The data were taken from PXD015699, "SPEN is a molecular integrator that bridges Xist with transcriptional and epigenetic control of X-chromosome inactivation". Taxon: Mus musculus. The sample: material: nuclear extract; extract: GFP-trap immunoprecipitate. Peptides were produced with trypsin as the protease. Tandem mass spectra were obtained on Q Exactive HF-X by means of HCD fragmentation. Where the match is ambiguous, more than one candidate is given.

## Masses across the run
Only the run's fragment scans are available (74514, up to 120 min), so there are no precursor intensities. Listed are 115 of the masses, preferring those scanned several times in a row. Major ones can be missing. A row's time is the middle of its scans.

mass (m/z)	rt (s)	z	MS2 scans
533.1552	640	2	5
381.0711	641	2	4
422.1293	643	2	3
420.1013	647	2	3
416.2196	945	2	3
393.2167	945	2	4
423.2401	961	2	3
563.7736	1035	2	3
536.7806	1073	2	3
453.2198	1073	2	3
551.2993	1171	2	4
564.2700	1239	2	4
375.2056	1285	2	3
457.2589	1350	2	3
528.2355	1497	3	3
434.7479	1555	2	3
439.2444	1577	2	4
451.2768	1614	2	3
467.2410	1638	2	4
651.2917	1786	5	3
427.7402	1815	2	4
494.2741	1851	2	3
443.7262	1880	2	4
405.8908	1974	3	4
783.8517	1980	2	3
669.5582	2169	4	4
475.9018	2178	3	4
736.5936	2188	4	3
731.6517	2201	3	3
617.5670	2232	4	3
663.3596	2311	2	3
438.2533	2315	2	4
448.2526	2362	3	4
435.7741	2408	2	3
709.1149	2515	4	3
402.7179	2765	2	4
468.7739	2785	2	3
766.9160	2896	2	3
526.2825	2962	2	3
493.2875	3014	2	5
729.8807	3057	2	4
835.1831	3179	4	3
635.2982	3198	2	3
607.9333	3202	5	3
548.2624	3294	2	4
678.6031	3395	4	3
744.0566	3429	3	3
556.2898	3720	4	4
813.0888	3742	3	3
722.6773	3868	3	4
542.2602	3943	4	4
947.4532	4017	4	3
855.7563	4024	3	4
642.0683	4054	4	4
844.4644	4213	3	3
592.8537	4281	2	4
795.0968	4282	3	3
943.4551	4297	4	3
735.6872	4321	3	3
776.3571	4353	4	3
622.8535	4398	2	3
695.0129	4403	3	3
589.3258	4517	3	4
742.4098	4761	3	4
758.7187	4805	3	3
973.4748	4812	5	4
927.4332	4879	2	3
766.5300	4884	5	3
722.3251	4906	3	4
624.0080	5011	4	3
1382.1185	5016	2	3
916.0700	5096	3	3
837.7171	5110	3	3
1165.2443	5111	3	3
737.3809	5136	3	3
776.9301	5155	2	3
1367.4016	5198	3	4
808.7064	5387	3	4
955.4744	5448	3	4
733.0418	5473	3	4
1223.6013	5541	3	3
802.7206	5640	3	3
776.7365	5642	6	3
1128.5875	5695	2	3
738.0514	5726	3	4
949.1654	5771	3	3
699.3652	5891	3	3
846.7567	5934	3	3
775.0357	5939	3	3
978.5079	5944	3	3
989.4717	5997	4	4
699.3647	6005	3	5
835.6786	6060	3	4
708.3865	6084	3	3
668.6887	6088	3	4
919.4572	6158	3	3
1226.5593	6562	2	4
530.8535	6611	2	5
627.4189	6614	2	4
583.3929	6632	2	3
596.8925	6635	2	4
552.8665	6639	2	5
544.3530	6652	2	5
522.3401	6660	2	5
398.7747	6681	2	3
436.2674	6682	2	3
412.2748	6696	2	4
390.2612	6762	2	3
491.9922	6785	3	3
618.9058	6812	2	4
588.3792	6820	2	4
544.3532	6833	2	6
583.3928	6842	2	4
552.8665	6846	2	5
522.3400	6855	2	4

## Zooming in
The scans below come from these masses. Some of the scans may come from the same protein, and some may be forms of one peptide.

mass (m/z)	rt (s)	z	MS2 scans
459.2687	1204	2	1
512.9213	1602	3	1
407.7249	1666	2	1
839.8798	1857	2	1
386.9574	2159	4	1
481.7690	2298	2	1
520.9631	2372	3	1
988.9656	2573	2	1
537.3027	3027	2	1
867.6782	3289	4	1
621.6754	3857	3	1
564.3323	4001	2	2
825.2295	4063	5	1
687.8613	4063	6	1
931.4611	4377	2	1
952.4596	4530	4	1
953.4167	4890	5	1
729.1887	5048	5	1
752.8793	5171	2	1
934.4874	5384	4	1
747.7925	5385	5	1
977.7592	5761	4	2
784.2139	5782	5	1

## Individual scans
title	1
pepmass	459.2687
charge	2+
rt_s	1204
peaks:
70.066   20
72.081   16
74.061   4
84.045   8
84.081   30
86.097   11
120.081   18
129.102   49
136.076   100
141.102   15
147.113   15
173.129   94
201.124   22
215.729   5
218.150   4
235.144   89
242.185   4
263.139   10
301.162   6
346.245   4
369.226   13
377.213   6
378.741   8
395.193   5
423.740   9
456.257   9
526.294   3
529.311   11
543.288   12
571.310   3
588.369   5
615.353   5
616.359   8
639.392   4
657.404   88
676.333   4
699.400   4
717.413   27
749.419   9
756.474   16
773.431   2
Fragment ions: a2 173.129, y1-H2O 129.102, K-NH3 immonium 84.081, y6 717.413, b2 201.124, V immonium 72.081, y1 147.113, L/I immonium 86.097, E-H2O immonium 84.045, b7-H2O++ 377.213, y5 588.369, y3 346.245, a1 74.061, y2 218.150, y6-H2O 699.400
Candidates, best first:
* TVEELKAK, probability 0.99
Source protein: Tuftelin-interacting protein 11 (Tfip11, Q9ERA6)

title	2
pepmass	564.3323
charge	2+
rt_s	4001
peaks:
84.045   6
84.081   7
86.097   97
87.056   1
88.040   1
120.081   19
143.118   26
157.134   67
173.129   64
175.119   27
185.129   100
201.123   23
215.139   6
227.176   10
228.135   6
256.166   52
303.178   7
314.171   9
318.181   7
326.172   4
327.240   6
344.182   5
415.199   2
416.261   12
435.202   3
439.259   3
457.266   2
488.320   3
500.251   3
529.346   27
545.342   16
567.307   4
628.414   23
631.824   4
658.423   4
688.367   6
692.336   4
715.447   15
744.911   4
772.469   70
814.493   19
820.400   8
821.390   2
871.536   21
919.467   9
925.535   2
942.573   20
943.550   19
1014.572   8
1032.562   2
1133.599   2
Fragment ions: b2 185.129, L/I immonium 86.097, a2 157.134, y4 529.346, y1 175.119, y5 628.414, y6 814.493, y3 416.261, int LI 227.176, b3 314.171, y8 1014.572, y2 303.178, E-H2O immonium 84.045, b4 500.251, int EWV 415.199
Candidates, best first:
* LAEWVLIQR, probability 0.99
Source protein: Pogo transposable element with ZNF domain (Pogz, Q8BZH4)

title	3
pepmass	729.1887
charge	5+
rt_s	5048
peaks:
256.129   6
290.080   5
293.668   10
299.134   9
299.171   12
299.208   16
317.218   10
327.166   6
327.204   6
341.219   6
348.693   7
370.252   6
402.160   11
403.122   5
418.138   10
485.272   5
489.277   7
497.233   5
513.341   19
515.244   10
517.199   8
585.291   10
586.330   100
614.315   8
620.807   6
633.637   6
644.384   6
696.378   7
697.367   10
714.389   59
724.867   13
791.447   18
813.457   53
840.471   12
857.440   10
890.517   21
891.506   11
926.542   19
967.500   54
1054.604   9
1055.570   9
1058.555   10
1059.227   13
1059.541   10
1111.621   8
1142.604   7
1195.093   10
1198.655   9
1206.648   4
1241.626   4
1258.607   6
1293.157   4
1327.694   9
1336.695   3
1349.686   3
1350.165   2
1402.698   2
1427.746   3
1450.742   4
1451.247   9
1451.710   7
Fragment ions: y25+++ 967.500, y8 890.517, y5 513.341, y7 791.447, y3-H2O 299.208, int GVAA 299.171, y28+++ 1058.555, y3 317.218, y25++ M+1 1451.247, y23-H2O++ 1327.694, y6 644.384, b4 327.204, int IGVA 341.219, y25++ 1450.742, y23++ 1336.695
Candidates, best first:
* GIGVAASSVPMNFKDLIETKAEEHNIVFMPVIGK, probability 0.90
Source protein: Tuftelin-interacting protein 11 (Tfip11, Q9ERA6)

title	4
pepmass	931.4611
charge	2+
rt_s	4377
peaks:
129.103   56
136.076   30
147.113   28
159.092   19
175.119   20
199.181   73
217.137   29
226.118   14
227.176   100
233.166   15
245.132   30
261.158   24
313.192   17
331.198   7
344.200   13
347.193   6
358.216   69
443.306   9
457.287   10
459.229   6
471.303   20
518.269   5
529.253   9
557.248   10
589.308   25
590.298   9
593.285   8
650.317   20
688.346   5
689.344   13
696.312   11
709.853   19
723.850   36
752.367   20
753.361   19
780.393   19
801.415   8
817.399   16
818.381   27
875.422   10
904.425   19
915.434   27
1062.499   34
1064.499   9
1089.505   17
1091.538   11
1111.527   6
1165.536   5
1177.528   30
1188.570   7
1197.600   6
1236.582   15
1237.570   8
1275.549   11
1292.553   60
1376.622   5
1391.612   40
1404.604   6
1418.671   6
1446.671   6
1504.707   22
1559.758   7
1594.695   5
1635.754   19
Fragment ions: b2 227.176, a2 199.181, b3 358.216, y11 1292.553, y1-H2O 129.103, y12 1391.612, y9 1062.499, int IM 245.132, y10 1177.528, Y immonium 136.076, int IM-CO 217.137, y1 147.113, y8 915.434, y14++ 818.381, y6 589.308, y3 261.158, y13 1504.707, y7 752.367, b4 471.303, y14 1635.754, int MLV 344.200, y12++ 696.312, int IMLV 457.287, a4 443.306, int MLVD 459.229
Candidates, best first:
* LIMLVDDFYYGRDGGK, probability 0.99
Source protein: Pogo transposable element with ZNF domain (Pogz, Q8BZH4)
Likely interfering peptide: SGAFGHLFRPDNFIFGQSGAGNNWAK (3+), giving y4 518.269, b6 557.248, b8 817.399, y9 904.425, y11 1089.505, y12 1236.582

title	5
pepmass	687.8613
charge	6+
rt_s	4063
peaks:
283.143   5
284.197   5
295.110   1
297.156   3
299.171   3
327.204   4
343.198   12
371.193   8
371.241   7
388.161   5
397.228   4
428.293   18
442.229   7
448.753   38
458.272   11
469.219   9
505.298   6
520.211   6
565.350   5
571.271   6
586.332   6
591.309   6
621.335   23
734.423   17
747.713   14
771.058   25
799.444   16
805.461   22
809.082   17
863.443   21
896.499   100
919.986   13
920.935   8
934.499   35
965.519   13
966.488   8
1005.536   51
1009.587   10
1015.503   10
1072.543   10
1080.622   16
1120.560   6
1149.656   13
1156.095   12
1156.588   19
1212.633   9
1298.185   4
Fragment ions: y8 896.499, y8++ 448.753, y4 428.293, y10 1080.622, y7 799.444, y9 1009.587, int PSFH 469.219, int HYRN 571.271, b5 520.211, y9++ 505.298, int ALV 284.197, int NPA 283.143, b4-H2O 388.161, y5 565.350, int KPT 327.204, int NAL 299.171
Candidates, best first:
* NGSFNPAISNIFKPTSQHYRNPSSNALVALPSFHPALK, probability 0.60
* something else, probability 0.40
Source protein: Zinc finger protein 280C (Znf280c, Q6P3Y5), if the peptide is right

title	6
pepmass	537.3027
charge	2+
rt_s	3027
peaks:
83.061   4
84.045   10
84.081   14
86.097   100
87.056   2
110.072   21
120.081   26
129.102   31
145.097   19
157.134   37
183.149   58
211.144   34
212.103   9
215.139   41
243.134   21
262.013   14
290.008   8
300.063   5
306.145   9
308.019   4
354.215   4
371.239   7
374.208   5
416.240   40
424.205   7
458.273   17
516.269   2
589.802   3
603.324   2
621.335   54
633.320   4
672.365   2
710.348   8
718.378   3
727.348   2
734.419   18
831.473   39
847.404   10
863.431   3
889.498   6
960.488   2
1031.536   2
Fragment ions: L/I immonium 86.097, int PL-CO 183.149, y5 621.335, a2 215.139, y7++ 416.240, y7 831.473, int PL 211.144, b2 243.134, y6 734.419, y4 458.273, E-H2O immonium 84.045, y3 371.239, int PLY 374.208, y3-NH3 354.215, y5-H2O 603.324
Candidates, best first:
* LEPLYSPVR, probability 0.99
Source protein: Tuftelin-interacting protein 11 (Tfip11, Q9ERA6)

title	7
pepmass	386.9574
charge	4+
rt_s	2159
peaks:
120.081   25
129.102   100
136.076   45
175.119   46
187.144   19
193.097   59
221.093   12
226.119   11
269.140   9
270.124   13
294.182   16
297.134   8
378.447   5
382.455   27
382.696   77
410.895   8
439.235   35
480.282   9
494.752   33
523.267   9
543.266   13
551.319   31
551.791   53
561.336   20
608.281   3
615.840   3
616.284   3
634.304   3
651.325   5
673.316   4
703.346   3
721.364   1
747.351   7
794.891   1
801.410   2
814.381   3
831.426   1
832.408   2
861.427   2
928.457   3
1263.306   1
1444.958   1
Fragment ions: nothing assigned
Candidates, best first: unidentified

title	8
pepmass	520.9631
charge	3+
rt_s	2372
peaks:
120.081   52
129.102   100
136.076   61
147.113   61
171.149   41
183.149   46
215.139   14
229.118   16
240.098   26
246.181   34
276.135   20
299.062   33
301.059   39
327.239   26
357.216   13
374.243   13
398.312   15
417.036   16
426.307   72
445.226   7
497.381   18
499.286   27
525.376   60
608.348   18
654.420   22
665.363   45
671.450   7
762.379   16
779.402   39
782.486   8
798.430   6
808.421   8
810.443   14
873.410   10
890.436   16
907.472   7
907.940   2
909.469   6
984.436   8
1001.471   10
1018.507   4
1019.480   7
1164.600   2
Fragment ions: y1-H2O 129.102, b4 426.307, y1 147.113, b5 525.376, F immonium 120.081, y6 665.363, y7 779.402, y2 246.181, b3 327.239, b6 654.420, int FQ 276.135, y5 608.348, a5 497.381, y7-NH3 762.379, y8-NH3 890.436, int VE 229.118, a4 398.312, y3-NH3 357.216, y3 374.243, b7 782.486, y9-NH3 1019.480, y8 907.472, y8-H2O++ 445.226, y9-H2O 1018.507
Candidates, best first:
* KVVVVEQNGSFQVK, probability 0.99
Source protein: Zinc finger protein 740 (Znf740, Q6NZQ6)

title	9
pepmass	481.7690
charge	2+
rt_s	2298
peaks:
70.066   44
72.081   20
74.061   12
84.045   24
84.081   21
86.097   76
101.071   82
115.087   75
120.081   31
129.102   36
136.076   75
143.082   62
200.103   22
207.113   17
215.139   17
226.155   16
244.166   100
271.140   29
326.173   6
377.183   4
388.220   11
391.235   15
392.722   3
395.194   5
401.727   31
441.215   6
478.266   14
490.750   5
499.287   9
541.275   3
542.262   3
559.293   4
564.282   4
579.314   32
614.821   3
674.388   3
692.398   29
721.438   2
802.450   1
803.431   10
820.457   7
Fragment ions: y2 244.166, Q immonium 101.071, L/I immonium 86.097, a2 115.087, b2 143.082, P immonium 70.066, y1-H2O 129.102, y5 579.314, F immonium 120.081, y7-H2O++ 401.727, y6 692.398, b3 271.140, Q-NH3 immonium 84.045, int AQ 200.103, K-NH3 immonium 84.081, int LT 215.139, y2-H2O 226.155, y3 391.235, y4 478.266, T immonium 74.061, y7-NH3 803.431, y7 820.457, y6-H2O 674.388, y7-H2O 802.450
Candidates, best first:
* AAQLTSFPK, probability 0.99
Source protein: Pogo transposable element with ZNF domain (Pogz, Q8BZH4)

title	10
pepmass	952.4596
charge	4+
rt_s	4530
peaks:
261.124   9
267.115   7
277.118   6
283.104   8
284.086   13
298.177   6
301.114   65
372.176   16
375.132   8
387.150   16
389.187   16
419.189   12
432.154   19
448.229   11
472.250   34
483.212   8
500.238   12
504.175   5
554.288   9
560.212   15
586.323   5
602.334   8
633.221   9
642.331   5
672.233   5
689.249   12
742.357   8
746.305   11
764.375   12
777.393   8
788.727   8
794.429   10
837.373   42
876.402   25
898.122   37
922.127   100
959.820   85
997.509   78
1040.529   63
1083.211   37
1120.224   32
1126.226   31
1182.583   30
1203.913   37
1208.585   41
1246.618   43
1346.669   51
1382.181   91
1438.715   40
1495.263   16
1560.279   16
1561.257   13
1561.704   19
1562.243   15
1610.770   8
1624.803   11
Fragment ions: y25++ 1382.181, b3 301.114, y24++ 1346.669, y22++ 1246.618, y26++ 1438.715, y24+++ 898.122, y29+++ 1083.211, y16++ 876.402, b4 432.154, int EEL 372.176, y27++ 1495.263, int QEE 387.150, b5 560.212, b3-NH3 284.086, b6 689.249, y10++ 554.288, int DMQ 375.132, b3-H2O 283.104, int DMQE 504.175, b6-NH3 672.233
Candidates, best first:
* NADMQEELIASLEEQLKLNGEQSEEHSASAPRPR, probability 0.90
Source protein: Pogo transposable element with ZNF domain (Pogz, Q8BZH4)

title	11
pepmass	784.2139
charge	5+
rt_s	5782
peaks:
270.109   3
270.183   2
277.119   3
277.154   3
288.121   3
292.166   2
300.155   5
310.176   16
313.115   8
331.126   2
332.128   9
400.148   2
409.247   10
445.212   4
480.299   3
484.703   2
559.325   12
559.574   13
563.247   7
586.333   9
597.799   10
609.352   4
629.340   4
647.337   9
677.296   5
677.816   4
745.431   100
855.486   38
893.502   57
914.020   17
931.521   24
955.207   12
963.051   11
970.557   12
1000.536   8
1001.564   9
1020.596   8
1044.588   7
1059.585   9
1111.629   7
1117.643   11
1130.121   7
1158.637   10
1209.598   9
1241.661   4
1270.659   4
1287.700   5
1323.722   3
Fragment ions: nothing assigned
Candidates, best first: no reliable match

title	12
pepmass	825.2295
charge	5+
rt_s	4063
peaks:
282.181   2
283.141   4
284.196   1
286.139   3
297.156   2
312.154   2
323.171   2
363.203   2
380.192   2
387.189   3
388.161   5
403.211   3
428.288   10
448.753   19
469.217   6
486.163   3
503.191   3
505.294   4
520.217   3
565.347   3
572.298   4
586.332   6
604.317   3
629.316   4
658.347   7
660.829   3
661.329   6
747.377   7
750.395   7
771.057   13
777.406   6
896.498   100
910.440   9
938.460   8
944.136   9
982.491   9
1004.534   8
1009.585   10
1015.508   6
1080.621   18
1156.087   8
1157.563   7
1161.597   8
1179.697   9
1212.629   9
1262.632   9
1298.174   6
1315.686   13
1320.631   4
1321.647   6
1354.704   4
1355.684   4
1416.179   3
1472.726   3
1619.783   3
Fragment ions: y8 896.498, y8++ 448.753, y10 1080.621, y4 428.288, y9 1009.585, b12 1262.632, b26+++ 944.136, y11 1179.697, int PSFH 469.217, b4-H2O 388.161, y9++ 505.294, int NPA 283.141, b5-NH3 503.191, b5 520.217, int PTS 286.139, y5 565.347, int PAI 282.181, int ALV 284.196
Candidates, best first:
* NGSFNPAISNIFKPTSQHYRNPSSNALVALPSFHPALK, probability 0.60
* something else, probability 0.40
Source protein: Zinc finger protein 280C (Znf280c, Q6P3Y5), if the peptide is right

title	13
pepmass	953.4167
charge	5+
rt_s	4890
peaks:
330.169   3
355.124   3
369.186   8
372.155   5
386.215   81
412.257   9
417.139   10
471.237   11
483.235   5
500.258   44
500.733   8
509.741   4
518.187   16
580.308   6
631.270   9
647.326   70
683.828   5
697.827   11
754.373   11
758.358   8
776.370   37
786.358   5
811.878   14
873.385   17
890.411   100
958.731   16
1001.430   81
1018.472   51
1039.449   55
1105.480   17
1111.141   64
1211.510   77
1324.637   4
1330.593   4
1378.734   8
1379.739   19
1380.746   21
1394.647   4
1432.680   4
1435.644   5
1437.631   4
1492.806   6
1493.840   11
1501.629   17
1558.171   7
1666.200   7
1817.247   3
Fragment ions: y7 890.411, y3 386.215, b25+++ 1001.430, b30+++ 1211.510, y5 647.326, b28+++ 1111.141, y8 1018.472, y4 500.258, y6 776.370, b25++ 1501.629, y7-NH3 873.385, int TDWD 518.187, b14++ 811.878, b13++ 754.373, b12++ 697.827, int DWD 417.139, y6-H2O 758.358, y3-NH3 369.186, y8-H2O++ 500.733, b26++ 1558.171, b28++ 1666.200, b5 580.308, int QNE 372.155, y4-NH3 483.235, y8++ 509.741, b12 1394.647, y11 1432.680, b3 330.169
Candidates, best first:
* [+42.0106]-SLSHLYRDGEGHLDDDDDDERENFEITDWDLQNEFNPNR, probability 0.90
Source protein: Tuftelin-interacting protein 11 (Tfip11, Q9ERA6)

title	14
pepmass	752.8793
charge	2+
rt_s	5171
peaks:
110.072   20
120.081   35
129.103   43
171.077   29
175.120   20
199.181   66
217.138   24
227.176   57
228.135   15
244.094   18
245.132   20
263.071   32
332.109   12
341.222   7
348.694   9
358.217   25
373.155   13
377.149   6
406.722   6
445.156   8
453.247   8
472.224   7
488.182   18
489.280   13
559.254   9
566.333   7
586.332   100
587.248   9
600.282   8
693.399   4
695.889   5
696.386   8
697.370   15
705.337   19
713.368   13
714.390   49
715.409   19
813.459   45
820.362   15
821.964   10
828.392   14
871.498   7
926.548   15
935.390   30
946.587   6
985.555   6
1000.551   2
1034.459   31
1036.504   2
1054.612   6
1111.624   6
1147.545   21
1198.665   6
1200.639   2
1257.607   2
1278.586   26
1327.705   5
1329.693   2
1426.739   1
Relative to scan 4, this peptide measures about 357.16 Da lighter. The peaks in common include that scan's b2 and b3. Shifted by that mass: scan 4's y9 to 705.337 (y5 here), y10 to 820.362 (y6 here), y11 to 935.390 (y7 here), y12 to 1034.459 (y8 here), y13 to 1147.545 (y9 here).
Fragment ions: a2 199.181, b2 227.176, F immonium 120.081, y8 1034.459, y7 935.390, y10 1278.586, b3 358.217, y9 1147.545, y1 175.120, y5 705.337, y6 820.362
Candidates, best first:
* LIMLVDDFYYGR, probability 0.99
Source protein: Pogo transposable element with ZNF domain (Pogz, Q8BZH4)

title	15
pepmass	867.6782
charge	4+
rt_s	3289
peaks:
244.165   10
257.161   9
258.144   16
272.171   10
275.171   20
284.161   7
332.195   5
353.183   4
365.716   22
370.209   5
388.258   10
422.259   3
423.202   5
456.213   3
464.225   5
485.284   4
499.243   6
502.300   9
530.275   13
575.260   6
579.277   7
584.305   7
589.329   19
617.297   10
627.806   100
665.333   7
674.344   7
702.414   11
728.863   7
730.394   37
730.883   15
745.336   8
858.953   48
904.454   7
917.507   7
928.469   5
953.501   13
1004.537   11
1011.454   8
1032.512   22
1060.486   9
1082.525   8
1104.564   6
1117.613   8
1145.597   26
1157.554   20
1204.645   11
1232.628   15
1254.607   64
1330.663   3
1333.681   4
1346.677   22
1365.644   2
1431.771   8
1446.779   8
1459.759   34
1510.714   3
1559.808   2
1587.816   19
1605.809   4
Fragment ions: y12++ 627.806, y12 1254.607, y11 1157.554, a3 258.144, y2 244.165, y10 1060.486, b8-H2O 745.336, int PTSLGQ 584.305, y6 674.344, y11++ 579.277, int GQLA 370.209, y16-H2O 1605.809, y15 1510.714, b5-H2O 456.213, y13-NH3 1365.644
Candidates, best first:
* STPSTSTTPTATQPTSLGQLAGQPPGQSNQTSNPK, probability 0.60
* something else, probability 0.40
Source protein: Pogo transposable element with ZNF domain (Pogz, Q8BZH4), if the peptide is right

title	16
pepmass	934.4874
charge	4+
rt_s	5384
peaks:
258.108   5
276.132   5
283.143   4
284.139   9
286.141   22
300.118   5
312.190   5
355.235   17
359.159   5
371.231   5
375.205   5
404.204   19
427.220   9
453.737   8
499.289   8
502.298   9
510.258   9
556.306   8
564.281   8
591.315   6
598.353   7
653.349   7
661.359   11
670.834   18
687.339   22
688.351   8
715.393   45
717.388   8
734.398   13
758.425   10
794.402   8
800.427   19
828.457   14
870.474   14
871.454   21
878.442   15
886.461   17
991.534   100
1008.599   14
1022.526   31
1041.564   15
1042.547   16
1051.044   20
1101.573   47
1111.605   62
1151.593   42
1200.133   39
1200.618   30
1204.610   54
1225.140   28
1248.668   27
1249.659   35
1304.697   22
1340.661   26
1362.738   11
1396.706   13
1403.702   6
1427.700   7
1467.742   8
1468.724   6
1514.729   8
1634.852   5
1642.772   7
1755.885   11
Fragment ions: y16++ 991.534, y9 1111.605, y6 715.393, y10 1248.668, y22++ 1304.697, b18++ 1051.044, y14++ 886.461, int PIHSWI 734.398, y16+++ 661.359, int PLTD 427.220, y9++ 556.306, b9++ 564.281, b4 499.289, b5 598.353, y14+++ 591.315, y13 1634.852, int PLT 312.190
Candidates, best first:
* LQKEVDNWNPLTDTVPIHSWIHPWLPLMQAR, probability 0.90
Source protein: Tuftelin-interacting protein 11 (Tfip11, Q9ERA6)

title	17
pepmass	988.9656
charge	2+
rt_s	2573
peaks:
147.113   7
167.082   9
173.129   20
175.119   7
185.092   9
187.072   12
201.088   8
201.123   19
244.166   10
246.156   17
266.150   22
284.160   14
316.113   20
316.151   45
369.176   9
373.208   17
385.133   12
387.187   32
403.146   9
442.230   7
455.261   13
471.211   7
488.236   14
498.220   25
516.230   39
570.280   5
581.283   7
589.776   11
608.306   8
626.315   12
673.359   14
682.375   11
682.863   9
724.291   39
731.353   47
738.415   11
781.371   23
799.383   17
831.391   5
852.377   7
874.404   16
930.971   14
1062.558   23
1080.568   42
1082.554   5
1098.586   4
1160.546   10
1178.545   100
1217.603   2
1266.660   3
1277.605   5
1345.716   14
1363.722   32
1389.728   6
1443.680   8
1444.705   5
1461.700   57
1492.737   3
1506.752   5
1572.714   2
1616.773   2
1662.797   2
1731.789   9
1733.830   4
Fragment ions: y11 1178.545, y14 1461.700, y14++ 731.353, b3 316.151, y11-H3PO4 1080.568, y6 724.291, b5 516.230, b4 387.187, y14-H3PO4 1363.722, b5-H2O 498.220, b8-H2O 781.371, int PSV-H2O 266.150, a2 173.129, int DAE 316.113, b2 201.123, y3 373.208, b8 799.383, a5 488.236, int PSV 284.160, int PSAAK 455.261, y6-H3PO4 626.315, int DA 187.072, y11++ 589.776, int PS 185.092, b4-H2O 369.176, int PS-H2O 167.082, int AE 201.088, y14-H2O 1443.680, y4-H3PO4 442.230, y1 147.113, y12 1277.605, b16-H3PO4 1506.752, y16++ 831.391, y13-H3PO4 1266.660
Candidates, best first:
* SLDAEPSVPSAAKPSS[+79.9663]PEK, probability 0.90
* SLDAEPSVPSAAKPS[+79.9663]SPEK, probability 0.10
Source protein: Pogo transposable element with ZNF domain (Pogz, Q8BZH4)

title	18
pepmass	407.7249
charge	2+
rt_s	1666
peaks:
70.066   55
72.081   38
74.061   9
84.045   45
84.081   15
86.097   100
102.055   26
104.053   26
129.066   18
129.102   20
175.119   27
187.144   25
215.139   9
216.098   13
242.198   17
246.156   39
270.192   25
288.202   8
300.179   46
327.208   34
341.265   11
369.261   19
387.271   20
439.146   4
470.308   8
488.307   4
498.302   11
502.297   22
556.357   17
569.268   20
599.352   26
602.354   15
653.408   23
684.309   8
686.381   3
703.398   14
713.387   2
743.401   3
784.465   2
Fragment ions: L/I immonium 86.097, P immonium 70.066, y5++ 300.179, V immonium 72.081, y1 175.119, y5 599.352, y4 502.297, y3 387.271, b2 129.066, b3 216.098, y2 288.202, y7 743.401, y6 686.381
Candidates, best first:
* AGSPDVLR, probability 0.99
Source protein: Zinc finger protein 740 (Znf740, Q6NZQ6)
Likely interfering peptide: RIVEQDTMPPKGVR (4+), giving b2 270.192, b3 369.261, b4 498.302, y5 556.357, y6 653.408

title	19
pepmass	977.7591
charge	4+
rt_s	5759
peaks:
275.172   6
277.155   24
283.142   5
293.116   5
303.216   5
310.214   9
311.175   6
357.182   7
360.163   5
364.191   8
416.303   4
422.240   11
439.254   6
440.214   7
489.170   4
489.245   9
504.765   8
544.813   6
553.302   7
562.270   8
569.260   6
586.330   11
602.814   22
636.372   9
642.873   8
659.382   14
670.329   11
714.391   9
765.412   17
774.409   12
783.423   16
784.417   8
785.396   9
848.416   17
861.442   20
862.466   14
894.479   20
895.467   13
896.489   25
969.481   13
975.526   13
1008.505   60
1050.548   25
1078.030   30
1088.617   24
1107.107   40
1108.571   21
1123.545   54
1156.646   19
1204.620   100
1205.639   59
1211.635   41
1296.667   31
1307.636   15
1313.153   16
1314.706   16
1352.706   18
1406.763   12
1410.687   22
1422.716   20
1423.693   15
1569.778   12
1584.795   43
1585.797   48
Fragment ions: y10 1204.620, y8 1008.505, y18++ 1107.107, y17++ 1050.548, b2 277.155, y10++ 602.814, b12 1410.687, y19++ 1156.646, b22++ 1352.706, b14++ 848.416, y6 765.412, y3 422.240, y12-H2O++ 714.391, y5 636.372, b3 364.191, int PVNE 440.214, int PVNEE 569.260, y2 275.172
Candidates, best first:
* YLSFEAEEKLAEWVLIQREQQLPVNEETLFQK, probability 0.90
Source protein: Pogo transposable element with ZNF domain (Pogz, Q8BZH4)
Likely interfering peptide: IPVIENLGATLDQFDAIDFSDNEIRK (3+), giving y2 303.216, b3 310.214, y5 659.382, y6 774.409, y7 861.442, y9 1123.545

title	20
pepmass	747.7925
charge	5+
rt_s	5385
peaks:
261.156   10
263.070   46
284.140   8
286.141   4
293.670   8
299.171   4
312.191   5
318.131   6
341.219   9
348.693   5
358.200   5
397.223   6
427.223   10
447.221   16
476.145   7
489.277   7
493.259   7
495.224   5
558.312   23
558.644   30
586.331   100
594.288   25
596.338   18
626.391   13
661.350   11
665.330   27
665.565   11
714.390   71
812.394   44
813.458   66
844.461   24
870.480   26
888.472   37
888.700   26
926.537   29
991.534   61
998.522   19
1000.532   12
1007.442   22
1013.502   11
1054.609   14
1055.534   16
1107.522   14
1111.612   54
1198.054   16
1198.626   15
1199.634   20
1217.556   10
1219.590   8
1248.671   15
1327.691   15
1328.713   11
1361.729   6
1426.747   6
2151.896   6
Same neutral mass as scan 16, at another charge and at about the same time. Shared peaks include scan 16's y9, y10, y16++ and y16+++.
Fragment ions: y16++ 991.534, y9 1111.612, y20++ 1199.634, y10 1248.671, b8 1013.502, y16+++ 661.350, y6++ 358.200
Candidates, best first:
* LQKEVDNWNPLTDTVPIHSWIHPWLPLMQAR, probability 0.60
* something else, probability 0.40
Source protein: Tuftelin-interacting protein 11 (Tfip11, Q9ERA6), if the peptide is right

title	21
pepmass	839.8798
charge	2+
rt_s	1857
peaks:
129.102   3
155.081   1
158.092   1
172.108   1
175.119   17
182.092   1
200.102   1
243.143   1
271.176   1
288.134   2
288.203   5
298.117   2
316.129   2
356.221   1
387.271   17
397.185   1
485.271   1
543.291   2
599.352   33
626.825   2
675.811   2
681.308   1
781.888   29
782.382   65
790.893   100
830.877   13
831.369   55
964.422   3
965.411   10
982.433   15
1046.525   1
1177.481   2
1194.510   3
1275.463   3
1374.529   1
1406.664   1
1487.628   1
Compared with scan 18, the neutral mass is about 864.31 Da heavier. The peaks in common include scan 18's y1, y2, y3 and y5.
Fragment ions: precursor-H3PO4++ 790.893, precursor-NH3++ 831.369, y5 599.352, y3 387.271, y1 175.119, b10-H3PO4 982.433, precursor-H2O++ 830.877, y2 288.203, b12-NH3 1275.463, b12-H3PO4 1194.510, y12-H3PO4++ 626.825, y12++ 675.811, a2 172.108, y4-NH3 485.271, b2 200.102, b14-H3PO4 1406.664, y2-NH3 271.176, b13-NH3 1374.529, y1-NH3 158.092, b14-NH3 1487.628, b2-H2O 182.092
Candidates, best first:
* QAENGERAGS[+79.9663]PDVLR, probability 0.95
Source protein: Zinc finger protein 740 (Znf740, Q6NZQ6)

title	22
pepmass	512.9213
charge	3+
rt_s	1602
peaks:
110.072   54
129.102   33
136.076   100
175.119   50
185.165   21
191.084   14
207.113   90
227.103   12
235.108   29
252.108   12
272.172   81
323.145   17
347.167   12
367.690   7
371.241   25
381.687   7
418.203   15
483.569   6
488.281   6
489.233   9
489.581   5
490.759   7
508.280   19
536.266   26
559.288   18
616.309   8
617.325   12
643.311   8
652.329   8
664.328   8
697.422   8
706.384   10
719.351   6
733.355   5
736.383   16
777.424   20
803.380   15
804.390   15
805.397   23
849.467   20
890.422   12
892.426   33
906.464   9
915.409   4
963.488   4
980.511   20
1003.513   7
Fragment ions: Y immonium 136.076, a2 207.113, y2 272.172, H immonium 110.072, y1 175.119, b2 235.108, y3 371.241, y7 849.467, y8 980.511, y9++ 559.288, int ANH 323.145, y6 736.383, int NH 252.108, y10++ 616.309, y11-NH3++ 643.311, y8++ 490.759, y6-NH3 719.351, y12++ 733.355, y8-NH3 963.488, b8 915.409
Candidates, best first:
* AYANHMINNHVPR, probability 0.99
Source protein: Pogo transposable element with ZNF domain (Pogz, Q8BZH4)

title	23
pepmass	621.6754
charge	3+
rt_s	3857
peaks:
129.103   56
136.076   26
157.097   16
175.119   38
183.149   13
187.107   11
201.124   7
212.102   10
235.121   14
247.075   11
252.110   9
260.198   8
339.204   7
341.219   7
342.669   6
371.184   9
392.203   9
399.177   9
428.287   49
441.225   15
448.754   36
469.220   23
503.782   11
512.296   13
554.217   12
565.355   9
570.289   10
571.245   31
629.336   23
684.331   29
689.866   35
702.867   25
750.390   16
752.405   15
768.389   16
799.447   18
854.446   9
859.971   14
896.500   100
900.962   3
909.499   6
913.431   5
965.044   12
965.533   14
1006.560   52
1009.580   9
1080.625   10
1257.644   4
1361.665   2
Fragment ions: y8 896.500, y1-H2O 129.103, y4 428.287, y8++ 448.754, b6 571.245, b7 684.331, int PSFH 469.220, y7 799.447, b6-NH3 554.217, b2 212.102, y10 1080.625, int PSSNAL 570.289, b9 854.446, y9 1009.580, y5 565.355, y2 260.198
Candidates, best first:
* NPSSNALVALPSFHPALK, probability 0.99
Source protein: Zinc finger protein 280C (Znf280c, Q6P3Y5)

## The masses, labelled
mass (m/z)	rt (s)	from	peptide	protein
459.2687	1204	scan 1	TVEELKAK	Tfip11
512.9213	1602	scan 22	AYANHMINNHVPR	Pogz
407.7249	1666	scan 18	AGSPDVLR	Znf740
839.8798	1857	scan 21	QAENGERAGS[+79.9663]PDVLR	Znf740
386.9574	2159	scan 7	not assigned	-
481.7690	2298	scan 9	AAQLTSFPK	Pogz
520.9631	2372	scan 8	KVVVVEQNGSFQVK	Znf740
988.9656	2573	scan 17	SLDAEPSVPSAAKPSS[+79.9663]PEK (site uncertain)	Pogz
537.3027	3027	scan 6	LEPLYSPVR	Tfip11
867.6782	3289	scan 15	STPSTSTTPTATQPTSLGQLAGQPPGQSNQTSNPK (uncertain)	Pogz, if the peptide is right
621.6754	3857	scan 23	NPSSNALVALPSFHPALK	Znf280c
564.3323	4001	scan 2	LAEWVLIQR	Pogz
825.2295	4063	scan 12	NGSFNPAISNIFKPTSQHYRNPSSNALVALPSFHPALK (uncertain)	Znf280c, if the peptide is right
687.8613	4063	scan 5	NGSFNPAISNIFKPTSQHYRNPSSNALVALPSFHPALK (uncertain)	Znf280c, if the peptide is right
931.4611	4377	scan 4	LIMLVDDFYYGRDGGK	Pogz
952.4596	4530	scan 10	NADMQEELIASLEEQLKLNGEQSEEHSASAPRPR	Pogz
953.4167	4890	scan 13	[+42.0106]-SLSHLYRDGEGHLDDDDDDERENFEITDWDLQNEFNPNR	Tfip11
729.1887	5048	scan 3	GIGVAASSVPMNFKDLIETKAEEHNIVFMPVIGK	Tfip11
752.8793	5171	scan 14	LIMLVDDFYYGR	Pogz
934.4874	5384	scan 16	LQKEVDNWNPLTDTVPIHSWIHPWLPLMQAR	Tfip11
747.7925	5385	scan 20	LQKEVDNWNPLTDTVPIHSWIHPWLPLMQAR (uncertain)	Tfip11, if the peptide is right
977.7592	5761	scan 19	YLSFEAEEKLAEWVLIQREQQLPVNEETLFQK	Pogz
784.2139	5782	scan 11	not assigned	-

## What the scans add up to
- Scans 1, 3, 6, 13 and 16: 5 peptides of Tuftelin-interacting protein 11 (Tfip11, Q9ERA6). These scans cover residues 2-40, 243-250, 533-572 and 762-795 of its 838 residues. Scan 20 may belong here too.
- Scans 2, 4, 9, 10, 14, 17, 19 and 22: 8 peptides of Pogo transposable element with ZNF domain (Pogz, Q8BZH4). These scans cover residues 407-425, 462-486, 781-793, 1018-1049 and 1338-1371 of its 1409 residues. Scan 15 may belong here too.
- Scans 8, 18 and 21: 3 peptides of Zinc finger protein 740 (Znf740, Q6NZQ6). These scans cover residues 10-24 and 70-83 of its 180 residues.